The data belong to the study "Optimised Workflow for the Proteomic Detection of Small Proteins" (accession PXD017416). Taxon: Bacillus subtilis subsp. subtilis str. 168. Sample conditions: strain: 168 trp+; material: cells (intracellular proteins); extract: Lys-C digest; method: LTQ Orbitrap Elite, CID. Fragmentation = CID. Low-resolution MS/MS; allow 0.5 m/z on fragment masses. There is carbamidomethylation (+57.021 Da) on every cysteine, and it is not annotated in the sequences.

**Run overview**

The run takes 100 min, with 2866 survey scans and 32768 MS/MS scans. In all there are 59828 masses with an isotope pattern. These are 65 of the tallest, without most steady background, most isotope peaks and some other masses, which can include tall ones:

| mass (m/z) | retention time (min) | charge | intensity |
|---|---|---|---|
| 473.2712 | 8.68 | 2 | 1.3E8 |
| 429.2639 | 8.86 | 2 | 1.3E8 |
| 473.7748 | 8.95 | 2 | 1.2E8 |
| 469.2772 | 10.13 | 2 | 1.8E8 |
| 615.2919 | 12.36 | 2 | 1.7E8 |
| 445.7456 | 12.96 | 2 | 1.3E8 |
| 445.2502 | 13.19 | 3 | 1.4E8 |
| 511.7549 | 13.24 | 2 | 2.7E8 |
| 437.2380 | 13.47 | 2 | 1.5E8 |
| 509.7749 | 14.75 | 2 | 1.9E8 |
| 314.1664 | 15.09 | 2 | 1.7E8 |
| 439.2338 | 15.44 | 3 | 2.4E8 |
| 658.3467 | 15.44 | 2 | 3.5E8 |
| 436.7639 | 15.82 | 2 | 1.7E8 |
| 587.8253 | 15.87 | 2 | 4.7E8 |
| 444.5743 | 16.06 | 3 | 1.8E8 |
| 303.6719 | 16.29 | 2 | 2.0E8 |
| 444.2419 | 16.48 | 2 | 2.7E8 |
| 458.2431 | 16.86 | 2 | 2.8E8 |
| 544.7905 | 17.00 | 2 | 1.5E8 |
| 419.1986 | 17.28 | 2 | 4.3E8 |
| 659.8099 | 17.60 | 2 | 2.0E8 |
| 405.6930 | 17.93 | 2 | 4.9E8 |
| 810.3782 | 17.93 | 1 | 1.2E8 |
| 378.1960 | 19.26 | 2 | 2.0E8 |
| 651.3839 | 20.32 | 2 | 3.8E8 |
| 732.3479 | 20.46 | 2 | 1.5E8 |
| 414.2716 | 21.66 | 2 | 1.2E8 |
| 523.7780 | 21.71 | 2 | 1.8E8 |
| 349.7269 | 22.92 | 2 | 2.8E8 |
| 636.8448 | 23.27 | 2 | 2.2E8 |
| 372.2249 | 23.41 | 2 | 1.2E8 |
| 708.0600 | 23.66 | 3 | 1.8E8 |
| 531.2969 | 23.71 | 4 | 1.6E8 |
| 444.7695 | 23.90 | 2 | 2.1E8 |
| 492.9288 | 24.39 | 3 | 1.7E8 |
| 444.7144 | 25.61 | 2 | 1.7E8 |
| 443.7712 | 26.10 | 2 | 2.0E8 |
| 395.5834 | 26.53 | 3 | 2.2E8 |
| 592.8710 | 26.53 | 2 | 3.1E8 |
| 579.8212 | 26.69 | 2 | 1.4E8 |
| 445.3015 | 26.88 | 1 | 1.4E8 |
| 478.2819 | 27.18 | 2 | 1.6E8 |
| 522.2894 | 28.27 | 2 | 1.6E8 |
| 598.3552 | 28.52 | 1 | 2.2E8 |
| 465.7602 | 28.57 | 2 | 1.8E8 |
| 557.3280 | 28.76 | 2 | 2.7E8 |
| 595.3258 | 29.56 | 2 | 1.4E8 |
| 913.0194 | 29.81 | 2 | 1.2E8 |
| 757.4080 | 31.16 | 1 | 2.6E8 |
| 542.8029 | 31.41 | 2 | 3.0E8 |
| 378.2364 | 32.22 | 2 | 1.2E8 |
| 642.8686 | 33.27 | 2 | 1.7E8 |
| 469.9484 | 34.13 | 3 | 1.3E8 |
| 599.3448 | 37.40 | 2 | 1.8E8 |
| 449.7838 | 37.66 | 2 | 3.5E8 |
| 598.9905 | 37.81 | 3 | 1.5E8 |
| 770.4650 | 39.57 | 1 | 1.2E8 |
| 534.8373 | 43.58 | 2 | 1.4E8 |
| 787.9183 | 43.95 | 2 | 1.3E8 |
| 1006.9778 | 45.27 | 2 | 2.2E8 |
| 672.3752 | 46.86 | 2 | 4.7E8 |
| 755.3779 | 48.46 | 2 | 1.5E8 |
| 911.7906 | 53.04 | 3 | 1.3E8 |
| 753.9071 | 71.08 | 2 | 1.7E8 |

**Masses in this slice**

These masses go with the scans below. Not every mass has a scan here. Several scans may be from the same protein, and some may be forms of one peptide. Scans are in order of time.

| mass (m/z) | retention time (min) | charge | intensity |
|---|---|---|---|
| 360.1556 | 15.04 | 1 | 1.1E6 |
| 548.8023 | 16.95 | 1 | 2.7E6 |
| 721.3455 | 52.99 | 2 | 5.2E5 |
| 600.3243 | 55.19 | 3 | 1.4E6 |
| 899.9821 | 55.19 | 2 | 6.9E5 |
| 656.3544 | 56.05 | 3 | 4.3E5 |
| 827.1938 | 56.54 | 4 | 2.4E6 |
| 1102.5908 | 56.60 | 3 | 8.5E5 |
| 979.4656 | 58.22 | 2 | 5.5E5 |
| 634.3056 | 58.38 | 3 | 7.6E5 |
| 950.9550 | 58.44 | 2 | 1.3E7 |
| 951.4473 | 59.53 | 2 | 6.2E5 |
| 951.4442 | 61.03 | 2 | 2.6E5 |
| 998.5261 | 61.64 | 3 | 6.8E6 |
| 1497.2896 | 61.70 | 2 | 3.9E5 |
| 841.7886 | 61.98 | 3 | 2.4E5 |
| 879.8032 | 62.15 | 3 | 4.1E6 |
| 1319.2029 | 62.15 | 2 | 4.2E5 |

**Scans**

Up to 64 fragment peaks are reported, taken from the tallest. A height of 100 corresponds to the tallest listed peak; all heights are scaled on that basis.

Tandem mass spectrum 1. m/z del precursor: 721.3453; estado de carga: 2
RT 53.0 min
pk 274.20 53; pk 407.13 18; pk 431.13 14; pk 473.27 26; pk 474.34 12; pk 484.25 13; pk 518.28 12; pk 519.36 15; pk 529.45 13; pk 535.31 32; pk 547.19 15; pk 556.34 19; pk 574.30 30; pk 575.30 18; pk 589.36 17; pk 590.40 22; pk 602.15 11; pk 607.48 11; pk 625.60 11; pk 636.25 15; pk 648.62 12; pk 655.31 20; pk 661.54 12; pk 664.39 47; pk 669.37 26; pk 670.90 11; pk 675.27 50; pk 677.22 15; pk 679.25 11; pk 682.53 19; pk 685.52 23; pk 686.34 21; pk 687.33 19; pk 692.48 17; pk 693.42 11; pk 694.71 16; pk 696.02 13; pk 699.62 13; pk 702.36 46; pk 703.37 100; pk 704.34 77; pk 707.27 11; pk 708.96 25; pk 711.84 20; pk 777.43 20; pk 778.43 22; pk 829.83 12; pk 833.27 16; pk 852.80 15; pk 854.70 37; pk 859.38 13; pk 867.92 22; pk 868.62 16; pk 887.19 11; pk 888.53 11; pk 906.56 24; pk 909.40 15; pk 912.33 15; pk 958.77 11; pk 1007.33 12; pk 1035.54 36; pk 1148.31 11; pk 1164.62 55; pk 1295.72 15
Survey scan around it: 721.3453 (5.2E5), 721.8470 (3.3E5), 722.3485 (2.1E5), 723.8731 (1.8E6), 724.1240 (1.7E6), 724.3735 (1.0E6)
Explained peaks: 535.31 [y4]; 664.39 [y5]; 777.43 [y6]; 906.56 [y7]; 1035.54 [y8]; 1164.62 [y9]; 407.13 [b3]; 778.43 [b6]; 1295.72 [b10]; 888.53 [y7-H2O]
Call: NYEEEIEQLFK
Probability: 0.99

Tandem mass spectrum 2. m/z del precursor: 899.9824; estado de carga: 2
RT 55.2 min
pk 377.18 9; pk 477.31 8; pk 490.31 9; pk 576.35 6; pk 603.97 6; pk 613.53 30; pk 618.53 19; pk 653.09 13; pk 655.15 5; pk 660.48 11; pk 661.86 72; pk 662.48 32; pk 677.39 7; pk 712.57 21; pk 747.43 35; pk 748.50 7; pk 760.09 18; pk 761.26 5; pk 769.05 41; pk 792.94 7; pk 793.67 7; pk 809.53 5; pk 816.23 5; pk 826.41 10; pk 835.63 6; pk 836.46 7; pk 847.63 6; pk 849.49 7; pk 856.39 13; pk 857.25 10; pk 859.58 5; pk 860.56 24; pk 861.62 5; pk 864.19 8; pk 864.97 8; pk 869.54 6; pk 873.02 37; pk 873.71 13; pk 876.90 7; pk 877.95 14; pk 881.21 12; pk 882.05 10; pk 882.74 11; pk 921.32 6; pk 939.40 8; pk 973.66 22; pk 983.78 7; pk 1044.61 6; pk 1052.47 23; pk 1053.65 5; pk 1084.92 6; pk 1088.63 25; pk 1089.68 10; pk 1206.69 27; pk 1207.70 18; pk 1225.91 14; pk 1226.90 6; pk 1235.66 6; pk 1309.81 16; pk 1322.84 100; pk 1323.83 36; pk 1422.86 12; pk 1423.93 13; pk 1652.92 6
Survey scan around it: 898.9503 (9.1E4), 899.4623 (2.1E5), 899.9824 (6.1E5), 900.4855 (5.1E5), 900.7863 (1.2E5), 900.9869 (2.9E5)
Explained peaks: 377.18 [y3]; 490.31 [y4]; 660.48 [y6]; 747.43 [y7]; 860.56 [y8]; 973.66 [y9]; 1088.63 [y10]; 1225.91 [y11]; 613.53 [y11 2+]; 1322.84 [y12]; 661.86 [y12 2+]; 1423.93 [y13]; 712.57 [y13 2+]; 769.05 [y14 2+]; 477.31 [b4]; 826.41 [b7]; 939.40 [b8]; 1052.47 [b9]; 1309.81 [b12]; 1422.86 [b13]; 1652.92 [b15]; 653.09 [y12-H2O 2+]; 760.09 [y14-H2O 2+]; 748.50 [y7 iso1]; 861.62 [y8 iso1]; 1053.65 [b9 iso1]; 1089.68 [y10 iso1]; 1226.90 [y11 iso1]; 1323.83 [y12 iso1]
Call: FDITPHDLISGIITEK
Probability: 0.99

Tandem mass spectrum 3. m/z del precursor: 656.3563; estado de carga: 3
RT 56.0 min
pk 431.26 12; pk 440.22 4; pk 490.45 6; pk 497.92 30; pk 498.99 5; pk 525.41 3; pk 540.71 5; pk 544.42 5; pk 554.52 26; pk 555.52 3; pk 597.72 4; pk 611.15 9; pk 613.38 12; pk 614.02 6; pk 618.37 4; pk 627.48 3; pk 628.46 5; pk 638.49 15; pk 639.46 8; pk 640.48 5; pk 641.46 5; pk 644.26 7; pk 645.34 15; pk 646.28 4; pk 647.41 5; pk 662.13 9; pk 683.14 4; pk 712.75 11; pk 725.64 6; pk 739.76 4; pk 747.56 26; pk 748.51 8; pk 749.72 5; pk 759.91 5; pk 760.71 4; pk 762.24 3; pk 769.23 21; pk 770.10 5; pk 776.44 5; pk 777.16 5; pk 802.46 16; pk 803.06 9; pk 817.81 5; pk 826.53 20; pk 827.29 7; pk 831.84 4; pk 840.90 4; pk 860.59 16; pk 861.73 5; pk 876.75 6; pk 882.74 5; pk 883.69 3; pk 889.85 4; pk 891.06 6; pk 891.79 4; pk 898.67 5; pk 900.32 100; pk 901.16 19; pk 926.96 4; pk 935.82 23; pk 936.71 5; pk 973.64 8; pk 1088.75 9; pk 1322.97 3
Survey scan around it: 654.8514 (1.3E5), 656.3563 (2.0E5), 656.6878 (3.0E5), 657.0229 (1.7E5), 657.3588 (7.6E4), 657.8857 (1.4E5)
Relative to scan 2, this peptide measures about 168.10 Da heavier. Shared peaks include that scan's y7, y8, y9, y10, y11 2+, y12 2+, y13 2+ and y14 2+. Shifted by that mass: scan 2's b4 to 645.34 (b6 here).
Explained peaks: 490.45 [y4]; 747.56 [y7]; 860.59 [y8]; 973.64 [y9]; 1088.75 [y10]; 613.38 [y11 2+]; 662.13 [y12 2+]; 712.75 [y13 2+]; 769.23 [y14 2+]; 826.53 [y15 2+]; 900.32 [y16 2+]; 935.82 [y17 2+]; 431.26 [b4]; 544.42 [b5]; 645.34 [b6]; 497.92 [b9 2+]; 554.52 [b10 2+]; 611.15 [b11 2+]; 646.28 [b6 iso1]; 748.51 [y7 iso1]; 861.73 [y8 iso1]
Call: PAFDITPHDLISGIITEK
Probability: 0.99

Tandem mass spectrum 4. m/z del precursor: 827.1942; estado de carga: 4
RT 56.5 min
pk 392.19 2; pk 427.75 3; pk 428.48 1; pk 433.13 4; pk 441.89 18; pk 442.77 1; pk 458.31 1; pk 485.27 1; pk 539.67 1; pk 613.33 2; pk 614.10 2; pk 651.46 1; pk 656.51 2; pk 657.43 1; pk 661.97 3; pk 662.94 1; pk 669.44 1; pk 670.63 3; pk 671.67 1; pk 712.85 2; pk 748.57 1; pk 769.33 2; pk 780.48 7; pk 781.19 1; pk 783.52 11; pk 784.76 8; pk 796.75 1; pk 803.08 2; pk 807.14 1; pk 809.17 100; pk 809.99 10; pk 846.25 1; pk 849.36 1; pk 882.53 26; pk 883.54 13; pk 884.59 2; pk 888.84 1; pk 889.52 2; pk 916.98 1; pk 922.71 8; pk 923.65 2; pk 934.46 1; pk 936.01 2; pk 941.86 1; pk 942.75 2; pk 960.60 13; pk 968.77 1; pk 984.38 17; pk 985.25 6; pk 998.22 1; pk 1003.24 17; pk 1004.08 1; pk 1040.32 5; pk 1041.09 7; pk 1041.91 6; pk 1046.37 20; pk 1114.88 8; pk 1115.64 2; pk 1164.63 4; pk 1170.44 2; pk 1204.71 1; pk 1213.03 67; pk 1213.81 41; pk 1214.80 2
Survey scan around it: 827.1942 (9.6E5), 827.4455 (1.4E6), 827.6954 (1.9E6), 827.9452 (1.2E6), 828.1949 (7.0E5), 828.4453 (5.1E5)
Explained peaks: 661.97 [y12 2+]; 984.38 [y18 2+]; 656.51 [y18 3+]; 1114.88 [y20 2+]; 1213.03 [y22 2+]; 809.17 [y22 3+]; 783.52 [b8]; 882.53 [b9]; 441.89 [b9 2+]; 670.63 [b13 2+]; 883.54 [b9 iso1]
Call: GVRTAPSNVPVFNPAFDITPHDLISGIITEK
Probability: 0.90

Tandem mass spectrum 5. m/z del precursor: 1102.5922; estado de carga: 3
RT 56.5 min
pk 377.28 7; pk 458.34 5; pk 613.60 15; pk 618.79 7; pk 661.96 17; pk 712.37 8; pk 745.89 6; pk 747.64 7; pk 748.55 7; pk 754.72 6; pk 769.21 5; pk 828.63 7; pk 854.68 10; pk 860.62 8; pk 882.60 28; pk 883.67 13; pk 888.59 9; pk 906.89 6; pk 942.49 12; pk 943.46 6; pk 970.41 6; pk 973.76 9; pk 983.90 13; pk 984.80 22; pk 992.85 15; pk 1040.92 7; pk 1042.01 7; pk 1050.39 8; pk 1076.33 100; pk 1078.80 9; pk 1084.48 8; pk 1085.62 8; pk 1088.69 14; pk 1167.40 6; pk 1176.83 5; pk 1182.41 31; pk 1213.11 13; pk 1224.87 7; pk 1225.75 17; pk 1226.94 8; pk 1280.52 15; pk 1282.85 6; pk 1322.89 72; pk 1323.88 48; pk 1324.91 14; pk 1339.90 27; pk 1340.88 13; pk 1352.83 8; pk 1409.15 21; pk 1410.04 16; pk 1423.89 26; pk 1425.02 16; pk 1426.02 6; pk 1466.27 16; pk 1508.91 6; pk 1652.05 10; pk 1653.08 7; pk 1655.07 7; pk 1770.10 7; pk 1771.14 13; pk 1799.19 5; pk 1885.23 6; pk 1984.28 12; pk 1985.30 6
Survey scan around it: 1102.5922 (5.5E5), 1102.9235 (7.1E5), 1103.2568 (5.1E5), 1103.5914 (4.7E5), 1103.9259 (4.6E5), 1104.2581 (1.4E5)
Same neutral mass as scan 4, in a different charge state and at about the same time. Shared peaks include scan 4's b9, y12 2+ and y22 2+.
Explained peaks: 377.28 [y3]; 747.64 [y7]; 860.62 [y8]; 973.76 [y9]; 1088.69 [y10]; 1322.89 [y12]; 661.96 [y12 2+]; 1423.89 [y13]; 769.21 [y14 2+]; 1652.05 [y15]; 1799.19 [y16]; 1213.11 [y22 2+]; 882.60 [b9]; 1078.80 [b11]; 1339.90 [b13]; 754.72 [b15 2+]; 1655.07 [b16]; 1770.10 [b17]; 942.49 [b18 2+]; 1984.28 [b19]; 992.85 [b19 2+]; 1167.40 [b22 2+]; 1280.52 [b24 2+]; 1409.15 [b27 2+]; 613.60 [b12 2+ or y11 2+]; 983.90 [b19-H2O 2+ or y18 2+]; 1225.75 [y11 or b12]; 883.67 [b9 iso1]; 1340.88 [b13 iso1]; 1425.02 [y13 iso1]; 1653.08 [y15 iso1]; 1985.30 [b19 iso1]
Call: GVRTAPSNVPVFNPAFDITPHDLISGIITEK
Probability: 0.99

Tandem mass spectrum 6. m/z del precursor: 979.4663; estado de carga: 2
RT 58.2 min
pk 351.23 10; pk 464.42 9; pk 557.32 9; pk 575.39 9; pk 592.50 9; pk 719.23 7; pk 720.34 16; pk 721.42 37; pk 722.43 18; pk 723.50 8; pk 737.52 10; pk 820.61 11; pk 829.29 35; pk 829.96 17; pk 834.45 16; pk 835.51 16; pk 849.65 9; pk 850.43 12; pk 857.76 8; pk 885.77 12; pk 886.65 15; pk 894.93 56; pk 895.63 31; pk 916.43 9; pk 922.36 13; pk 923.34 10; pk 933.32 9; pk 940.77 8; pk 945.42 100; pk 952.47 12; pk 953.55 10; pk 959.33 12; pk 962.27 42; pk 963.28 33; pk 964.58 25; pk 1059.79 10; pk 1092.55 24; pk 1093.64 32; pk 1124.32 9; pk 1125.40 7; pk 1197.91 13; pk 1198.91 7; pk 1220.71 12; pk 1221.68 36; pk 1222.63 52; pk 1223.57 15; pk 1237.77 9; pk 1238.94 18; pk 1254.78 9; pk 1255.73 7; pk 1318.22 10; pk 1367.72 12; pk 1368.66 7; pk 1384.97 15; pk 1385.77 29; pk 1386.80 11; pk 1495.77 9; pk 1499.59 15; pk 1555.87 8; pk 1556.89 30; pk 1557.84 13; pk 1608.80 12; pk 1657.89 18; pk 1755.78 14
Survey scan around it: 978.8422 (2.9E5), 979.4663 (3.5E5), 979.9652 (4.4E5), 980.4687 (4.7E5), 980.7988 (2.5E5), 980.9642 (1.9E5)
Explained peaks: no assignments
Call: not identified

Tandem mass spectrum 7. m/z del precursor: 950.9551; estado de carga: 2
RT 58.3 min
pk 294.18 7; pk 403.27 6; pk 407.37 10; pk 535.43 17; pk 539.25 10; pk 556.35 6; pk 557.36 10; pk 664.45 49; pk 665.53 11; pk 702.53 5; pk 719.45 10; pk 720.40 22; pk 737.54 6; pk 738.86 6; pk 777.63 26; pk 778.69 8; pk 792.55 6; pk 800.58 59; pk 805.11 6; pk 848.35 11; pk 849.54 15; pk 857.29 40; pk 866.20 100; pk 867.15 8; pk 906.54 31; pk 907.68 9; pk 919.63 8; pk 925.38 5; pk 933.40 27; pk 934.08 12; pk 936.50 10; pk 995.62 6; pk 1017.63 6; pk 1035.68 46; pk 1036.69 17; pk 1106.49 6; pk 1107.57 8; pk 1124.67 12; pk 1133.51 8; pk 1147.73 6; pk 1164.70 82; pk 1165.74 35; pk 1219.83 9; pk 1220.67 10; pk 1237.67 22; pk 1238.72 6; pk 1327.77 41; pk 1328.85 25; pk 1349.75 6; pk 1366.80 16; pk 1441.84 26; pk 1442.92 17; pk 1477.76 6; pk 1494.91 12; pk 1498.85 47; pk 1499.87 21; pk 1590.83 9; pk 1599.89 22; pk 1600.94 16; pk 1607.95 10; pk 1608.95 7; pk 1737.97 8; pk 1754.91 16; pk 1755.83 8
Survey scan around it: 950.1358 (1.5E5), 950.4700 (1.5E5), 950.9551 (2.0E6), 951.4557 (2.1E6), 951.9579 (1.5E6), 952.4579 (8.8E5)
Against scan 1, this peptide measures about 459.22 Da heavier. Shared peaks include scan 1's y4, y5, y6, y7, y8 and y9. Shifted by that mass: that scan's b6 to 1237.67 (b11 here), b10 to 1754.91 (b15 here).
Explained peaks: 294.18 [y2]; 407.37 [y3]; 535.43 [y4]; 664.45 [y5]; 777.63 [y6]; 906.54 [y7]; 1035.68 [y8]; 1164.70 [y9]; 1327.77 [y10]; 1441.84 [y11]; 1498.85 [y12]; 1599.89 [y13]; 800.58 [y13 2+]; 866.20 [y14 2+]; 403.27 [b4]; 737.54 [b7]; 995.62 [b9]; 1124.67 [b10]; 1237.67 [b11]; 1366.80 [b12]; 1494.91 [b13]; 1607.95 [b14]; 1754.91 [b15]; 1017.63 [y8-H2O]; 1147.73 [y9-NH3]; 556.35 [b6-H2O]; 557.36 [b6-NH3]; 719.45 [b7-H2O]; 720.40 [b7-NH3]; 849.54 [b8-NH3]; 1106.49 [b10-H2O]; 1107.57 [b10-NH3]; 1220.67 [b11-NH3]; 1349.75 [b12-NH3]; 1477.76 [b13-NH3]; 1590.83 [b14-NH3]; 1737.97 [b15-NH3]; 665.53 [y5 iso1]; 778.69 [y6 iso1]; 907.68 [y7 iso1]; 1036.69 [y8 iso1]; 1165.74 [y9 iso1]; 1238.72 [b11 iso1]; 1328.85 [y10 iso1]; 1442.92 [y11 iso1]; 1499.87 [y12 iso1]; 1600.94 [y13 iso1]; 1608.95 [b14 iso1]; 1755.83 [b15 iso1]
Call: GIMTGNYEEEIEQLFK
Probability: 0.99

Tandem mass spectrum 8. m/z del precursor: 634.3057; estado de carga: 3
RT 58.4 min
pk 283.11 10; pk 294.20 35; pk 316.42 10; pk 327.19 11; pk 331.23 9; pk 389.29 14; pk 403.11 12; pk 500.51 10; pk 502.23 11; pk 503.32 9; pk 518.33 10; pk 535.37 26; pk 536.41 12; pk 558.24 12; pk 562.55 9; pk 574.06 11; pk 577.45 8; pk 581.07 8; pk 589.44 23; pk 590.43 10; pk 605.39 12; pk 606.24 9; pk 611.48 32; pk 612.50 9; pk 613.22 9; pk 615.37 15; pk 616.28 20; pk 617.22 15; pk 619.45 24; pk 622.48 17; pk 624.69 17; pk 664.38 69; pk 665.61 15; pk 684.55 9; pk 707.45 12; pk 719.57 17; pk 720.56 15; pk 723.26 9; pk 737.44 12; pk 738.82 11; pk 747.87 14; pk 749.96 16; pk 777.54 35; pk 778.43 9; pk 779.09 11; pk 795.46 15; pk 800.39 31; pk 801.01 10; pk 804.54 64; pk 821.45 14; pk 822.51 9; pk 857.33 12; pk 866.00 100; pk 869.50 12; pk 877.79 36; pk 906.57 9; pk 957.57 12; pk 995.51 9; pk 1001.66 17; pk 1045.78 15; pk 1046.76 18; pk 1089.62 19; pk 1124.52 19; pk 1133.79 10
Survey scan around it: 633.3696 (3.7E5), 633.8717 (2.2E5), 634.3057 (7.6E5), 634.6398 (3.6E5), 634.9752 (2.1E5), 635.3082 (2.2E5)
The same neutral mass as scan 7, at another charge and at about the same time. Recurring here: that scan's b10, y2, y4, y5, y6, y7, y13 2+ and y14 2+.
Explained peaks: 294.20 [y2]; 535.37 [y4]; 664.38 [y5]; 777.54 [y6]; 906.57 [y7]; 749.96 [y12 2+]; 800.39 [y13 2+]; 866.00 [y14 2+]; 737.44 [b7]; 995.51 [b9]; 1124.52 [b10]; 619.45 [b11 2+]; 747.87 [b13 2+]; 804.54 [b14 2+]; 877.79 [b15 2+]; 389.29 [y3-H2O or y6 2+]; 518.33 [y8 2+ or y4-NH3]; 536.41 [y4 iso1]; 778.43 [y6 iso1]
Call: GIMTGNYEEEIEQLFK
Probability: 0.99

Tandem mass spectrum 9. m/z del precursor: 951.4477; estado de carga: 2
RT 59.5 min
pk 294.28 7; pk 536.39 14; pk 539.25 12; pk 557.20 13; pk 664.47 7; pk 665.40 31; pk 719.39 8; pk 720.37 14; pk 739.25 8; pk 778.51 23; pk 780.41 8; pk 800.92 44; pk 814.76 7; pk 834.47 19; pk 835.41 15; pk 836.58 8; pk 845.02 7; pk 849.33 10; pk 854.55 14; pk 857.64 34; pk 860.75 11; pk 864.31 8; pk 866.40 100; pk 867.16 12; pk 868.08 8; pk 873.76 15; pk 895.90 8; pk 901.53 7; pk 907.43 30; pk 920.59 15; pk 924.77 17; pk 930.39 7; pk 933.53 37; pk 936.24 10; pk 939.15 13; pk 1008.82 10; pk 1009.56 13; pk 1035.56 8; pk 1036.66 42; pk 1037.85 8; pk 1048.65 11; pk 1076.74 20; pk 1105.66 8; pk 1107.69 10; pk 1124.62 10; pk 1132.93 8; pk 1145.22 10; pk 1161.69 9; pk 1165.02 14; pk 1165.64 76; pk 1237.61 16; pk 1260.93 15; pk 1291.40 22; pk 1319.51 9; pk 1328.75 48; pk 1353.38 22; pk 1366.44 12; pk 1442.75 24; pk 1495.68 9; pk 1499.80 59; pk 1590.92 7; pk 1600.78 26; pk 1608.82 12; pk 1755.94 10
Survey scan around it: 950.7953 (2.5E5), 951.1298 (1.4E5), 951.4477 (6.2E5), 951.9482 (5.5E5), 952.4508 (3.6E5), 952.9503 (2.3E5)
Relative to scan 7, this peptide measures about 0.99 Da heavier. The peaks in common include scan 7's b10, b11, y2 and y13 2+.
Explained peaks: 294.28 [y2]; 536.39 [y4]; 665.40 [y5]; 778.51 [y6]; 907.43 [y7]; 1036.66 [y8]; 1165.64 [y9]; 1328.75 [y10]; 1442.75 [y11]; 1499.80 [y12]; 1600.78 [y13]; 800.92 [y13 2+]; 866.40 [b8]; 1124.62 [b10]; 1237.61 [b11]; 1495.68 [b13]; 1608.82 [b14]; 1755.94 [b15]; 857.64 [y14-H2O 2+]; 557.20 [b6-NH3]; 719.39 [b7-H2O]; 720.37 [b7-NH3]; 849.33 [b8-NH3]; 1590.92 [b14-H2O]; 1037.85 [y8 iso1]
Call: GIMTGNYEEEIEQ(+0.98)LFK
Probability: 0.98

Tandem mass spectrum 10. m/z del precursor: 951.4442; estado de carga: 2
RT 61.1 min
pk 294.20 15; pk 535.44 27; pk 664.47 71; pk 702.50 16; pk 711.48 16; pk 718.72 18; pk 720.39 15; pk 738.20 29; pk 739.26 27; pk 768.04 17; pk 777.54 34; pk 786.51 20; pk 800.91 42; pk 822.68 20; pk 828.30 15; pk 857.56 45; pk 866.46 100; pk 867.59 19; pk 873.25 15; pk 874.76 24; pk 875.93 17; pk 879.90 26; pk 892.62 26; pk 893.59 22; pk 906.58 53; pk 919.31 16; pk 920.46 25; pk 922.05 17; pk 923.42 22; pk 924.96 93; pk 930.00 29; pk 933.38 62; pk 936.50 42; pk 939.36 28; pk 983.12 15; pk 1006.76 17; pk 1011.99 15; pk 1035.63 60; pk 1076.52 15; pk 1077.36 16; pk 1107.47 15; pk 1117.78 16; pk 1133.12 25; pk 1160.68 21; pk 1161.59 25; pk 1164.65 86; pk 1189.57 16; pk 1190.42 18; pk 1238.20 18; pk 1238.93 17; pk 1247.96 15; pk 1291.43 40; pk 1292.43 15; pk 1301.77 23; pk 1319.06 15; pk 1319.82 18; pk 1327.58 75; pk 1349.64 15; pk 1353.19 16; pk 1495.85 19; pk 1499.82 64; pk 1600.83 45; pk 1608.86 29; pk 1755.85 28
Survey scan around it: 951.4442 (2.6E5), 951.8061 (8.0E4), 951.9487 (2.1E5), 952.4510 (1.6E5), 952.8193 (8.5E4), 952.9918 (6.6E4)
The same precursor as scan 9, but 2 min later. A modification may sit on another residue here, which would move the fragments between the two sites. Recurring here: that scan's b13, b14, b15, y2, y12, y13 and y13 2+.
Explained peaks: 294.20 [y2]; 535.44 [y4]; 664.47 [y5]; 777.54 [y6]; 906.58 [y7]; 1035.63 [y8]; 1164.65 [y9]; 1327.58 [y10]; 1499.82 [y12]; 1600.83 [y13]; 800.91 [y13 2+]; 866.46 [y14 2+]; 1495.85 [b13]; 1608.86 [b14]; 1755.85 [b15]; 857.56 [y14-H2O 2+]; 720.39 [b7-H2O]; 1107.47 [b10-H2O]; 1349.64 [b12-H2O]
Call: GIMTGN(+0.98)YEEEIEQLFK
Probability: 0.98

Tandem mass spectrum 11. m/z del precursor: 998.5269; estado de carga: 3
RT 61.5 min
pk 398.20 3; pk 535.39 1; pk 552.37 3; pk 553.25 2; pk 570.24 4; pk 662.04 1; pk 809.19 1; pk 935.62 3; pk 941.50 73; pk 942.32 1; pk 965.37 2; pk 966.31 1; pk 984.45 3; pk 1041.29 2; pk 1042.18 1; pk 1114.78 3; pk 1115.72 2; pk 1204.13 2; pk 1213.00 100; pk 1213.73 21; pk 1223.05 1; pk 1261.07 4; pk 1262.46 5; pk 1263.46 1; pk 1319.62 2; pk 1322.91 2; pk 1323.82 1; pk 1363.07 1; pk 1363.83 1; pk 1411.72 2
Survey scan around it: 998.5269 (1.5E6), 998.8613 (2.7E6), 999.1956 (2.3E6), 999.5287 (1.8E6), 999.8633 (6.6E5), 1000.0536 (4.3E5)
Compared with scan 4, this peptide measures about 312.19 Da lighter. The peaks in common include scan 4's y18 2+, y20 2+ and y22 2+. Shifted by that mass: scan 4's b9 to 570.24 (b6 here).
Explained peaks: 935.62 [y17 2+]; 984.45 [y18 2+]; 1041.29 [y19 2+]; 1114.78 [y20 2+]; 1213.00 [y22 2+]; 1262.46 [y23 2+]; 1319.62 [y24 2+]; 1411.72 [y26 2+]; 941.50 [y26 3+]; 570.24 [b6]; 552.37 [b6-H2O]
Call: TAPSNVPVFNPAFDITPHDLISGIITEK
Probability: 0.90

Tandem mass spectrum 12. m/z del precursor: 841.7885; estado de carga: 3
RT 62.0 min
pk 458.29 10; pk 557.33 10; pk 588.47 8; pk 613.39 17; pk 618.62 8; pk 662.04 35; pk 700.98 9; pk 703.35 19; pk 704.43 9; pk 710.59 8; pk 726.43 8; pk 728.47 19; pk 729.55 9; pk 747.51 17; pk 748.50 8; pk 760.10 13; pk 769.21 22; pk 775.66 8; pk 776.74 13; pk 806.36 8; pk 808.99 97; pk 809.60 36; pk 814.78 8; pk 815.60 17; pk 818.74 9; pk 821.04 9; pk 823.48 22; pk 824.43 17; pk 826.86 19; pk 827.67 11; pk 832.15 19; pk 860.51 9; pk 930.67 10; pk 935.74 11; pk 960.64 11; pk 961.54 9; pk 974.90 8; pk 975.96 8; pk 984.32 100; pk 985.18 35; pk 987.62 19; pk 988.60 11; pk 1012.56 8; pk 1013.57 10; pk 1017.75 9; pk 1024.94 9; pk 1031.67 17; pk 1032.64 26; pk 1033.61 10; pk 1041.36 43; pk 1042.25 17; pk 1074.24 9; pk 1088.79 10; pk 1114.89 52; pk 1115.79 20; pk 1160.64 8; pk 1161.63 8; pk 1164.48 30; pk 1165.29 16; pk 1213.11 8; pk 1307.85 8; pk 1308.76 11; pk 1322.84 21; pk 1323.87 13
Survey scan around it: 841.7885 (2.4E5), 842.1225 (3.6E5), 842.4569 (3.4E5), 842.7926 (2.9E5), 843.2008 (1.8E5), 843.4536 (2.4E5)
Relative to scan 11, the neutral mass is about 470.22 Da lighter. The peaks in common include scan 11's y17 2+, y18 2+, y19 2+, y20 2+ and y22 2+.
Explained peaks: 747.51 [y7]; 860.51 [y8]; 1088.79 [y10]; 613.39 [y11 2+]; 1322.84 [y12]; 662.04 [y12 2+]; 769.21 [y14 2+]; 826.86 [y15 2+]; 935.74 [y17 2+]; 984.32 [y18 2+]; 1041.36 [y19 2+]; 1114.89 [y20 2+]; 1164.48 [y21 2+]; 1213.11 [y22 2+]; 808.99 [y22 3+]; 557.33 [b5]; 987.62 [b9]; 1017.75 [b19 2+]; 1074.24 [b20 2+]; 748.50 [y7 iso1]; 988.60 [b9 iso1]; 1323.87 [y12 iso1]
Call: VPVFNPAFDITPHDLISGIITEK
Probability: 0.99

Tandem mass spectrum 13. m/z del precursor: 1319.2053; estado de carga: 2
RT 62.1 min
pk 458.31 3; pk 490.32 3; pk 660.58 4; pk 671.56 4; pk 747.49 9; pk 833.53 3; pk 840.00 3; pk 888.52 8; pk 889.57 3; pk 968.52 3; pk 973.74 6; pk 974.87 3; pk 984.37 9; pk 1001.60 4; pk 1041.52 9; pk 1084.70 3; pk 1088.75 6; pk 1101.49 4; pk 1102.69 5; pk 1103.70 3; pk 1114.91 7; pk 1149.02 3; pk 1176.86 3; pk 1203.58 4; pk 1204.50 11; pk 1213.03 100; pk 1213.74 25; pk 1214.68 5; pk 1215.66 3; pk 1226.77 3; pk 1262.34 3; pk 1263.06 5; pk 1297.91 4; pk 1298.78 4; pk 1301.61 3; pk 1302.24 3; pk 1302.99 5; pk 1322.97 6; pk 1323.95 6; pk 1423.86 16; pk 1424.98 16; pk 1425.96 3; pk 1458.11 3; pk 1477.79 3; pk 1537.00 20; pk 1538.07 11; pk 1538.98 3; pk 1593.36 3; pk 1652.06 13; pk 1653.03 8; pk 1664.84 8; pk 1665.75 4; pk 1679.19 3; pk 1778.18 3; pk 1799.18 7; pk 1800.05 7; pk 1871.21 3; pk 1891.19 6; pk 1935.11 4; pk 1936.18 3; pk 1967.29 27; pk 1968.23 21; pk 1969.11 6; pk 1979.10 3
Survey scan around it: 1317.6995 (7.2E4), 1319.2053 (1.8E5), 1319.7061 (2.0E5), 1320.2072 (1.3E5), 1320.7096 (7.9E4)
Compared with scan 12, this peptide measures about 114.05 Da heavier. Shared peaks include that scan's y7, y10, y12, y18 2+, y19 2+, y20 2+ and y22 2+. Shifted by that mass: scan 12's b5 to 671.56 (b6 here), b9 to 1101.49 (b10 here).
Explained peaks: 490.32 [y4]; 660.58 [y6]; 747.49 [y7]; 973.74 [y9]; 1088.75 [y10]; 1322.97 [y12]; 1423.86 [y13]; 1537.00 [y14]; 1652.06 [y15]; 1799.18 [y16]; 1967.29 [y18]; 984.37 [y18 2+]; 1041.52 [y19 2+]; 1114.91 [y20 2+]; 1213.03 [y22 2+]; 1262.34 [y23 2+]; 671.56 [b6]; 1101.49 [b10]; 1664.84 [b15]; 1778.18 [b16]; 1891.19 [b17]; 968.52 [b9-H2O]; 1084.70 [b10-NH3]; 1297.91 [b12-H2O]; 974.87 [y9 iso1]; 1323.95 [y12 iso1]; 1424.98 [y13 iso1]; 1538.07 [y14 iso1]; 1653.03 [y15 iso1]; 1665.75 [b15 iso1]; 1800.05 [y16 iso1]; 1968.23 [y18 iso1]
Call: NVPVFNPAFDITPHDLISGIITEK
Probability: 0.99

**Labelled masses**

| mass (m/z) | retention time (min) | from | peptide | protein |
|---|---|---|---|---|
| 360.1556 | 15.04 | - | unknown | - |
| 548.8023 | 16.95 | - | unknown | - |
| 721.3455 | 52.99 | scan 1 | NYEEEIEQLFK | mtnA |
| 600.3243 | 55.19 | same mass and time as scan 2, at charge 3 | FDITPHDLISGIITEK | mtnA |
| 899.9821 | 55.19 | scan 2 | FDITPHDLISGIITEK | mtnA |
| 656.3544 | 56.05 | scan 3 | PAFDITPHDLISGIITEK | mtnA |
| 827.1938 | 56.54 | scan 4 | GVRTAPSNVPVFNPAFDITPHDLISGIITEK | mtnA |
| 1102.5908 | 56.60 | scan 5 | GVRTAPSNVPVFNPAFDITPHDLISGIITEK | mtnA |
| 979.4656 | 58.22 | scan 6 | unknown | - |
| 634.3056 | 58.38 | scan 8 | GIMTGNYEEEIEQLFK | mtnA |
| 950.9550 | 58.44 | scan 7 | GIMTGNYEEEIEQLFK | mtnA |
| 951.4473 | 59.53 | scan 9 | GIMTGNYEEEIEQ(+0.98)LFK | mtnA |
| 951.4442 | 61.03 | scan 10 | GIMTGN(+0.98)YEEEIEQLFK | mtnA |
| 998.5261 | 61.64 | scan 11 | TAPSNVPVFNPAFDITPHDLISGIITEK | mtnA |
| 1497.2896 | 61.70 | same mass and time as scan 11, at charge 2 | TAPSNVPVFNPAFDITPHDLISGIITEK | mtnA |
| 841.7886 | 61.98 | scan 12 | VPVFNPAFDITPHDLISGIITEK | mtnA |
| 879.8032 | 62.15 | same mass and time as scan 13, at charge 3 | NVPVFNPAFDITPHDLISGIITEK | mtnA |
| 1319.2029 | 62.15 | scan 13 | NVPVFNPAFDITPHDLISGIITEK | mtnA |

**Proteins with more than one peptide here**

- Scans 1, 2, 3, 4, 5, 7, 8, 9, 10, 11, 12 and 13: 8 peptides of Methylthioribose-1-phosphate isomerase (mtnA, O31662). These scans cover residues 302-348 of its 353 residues.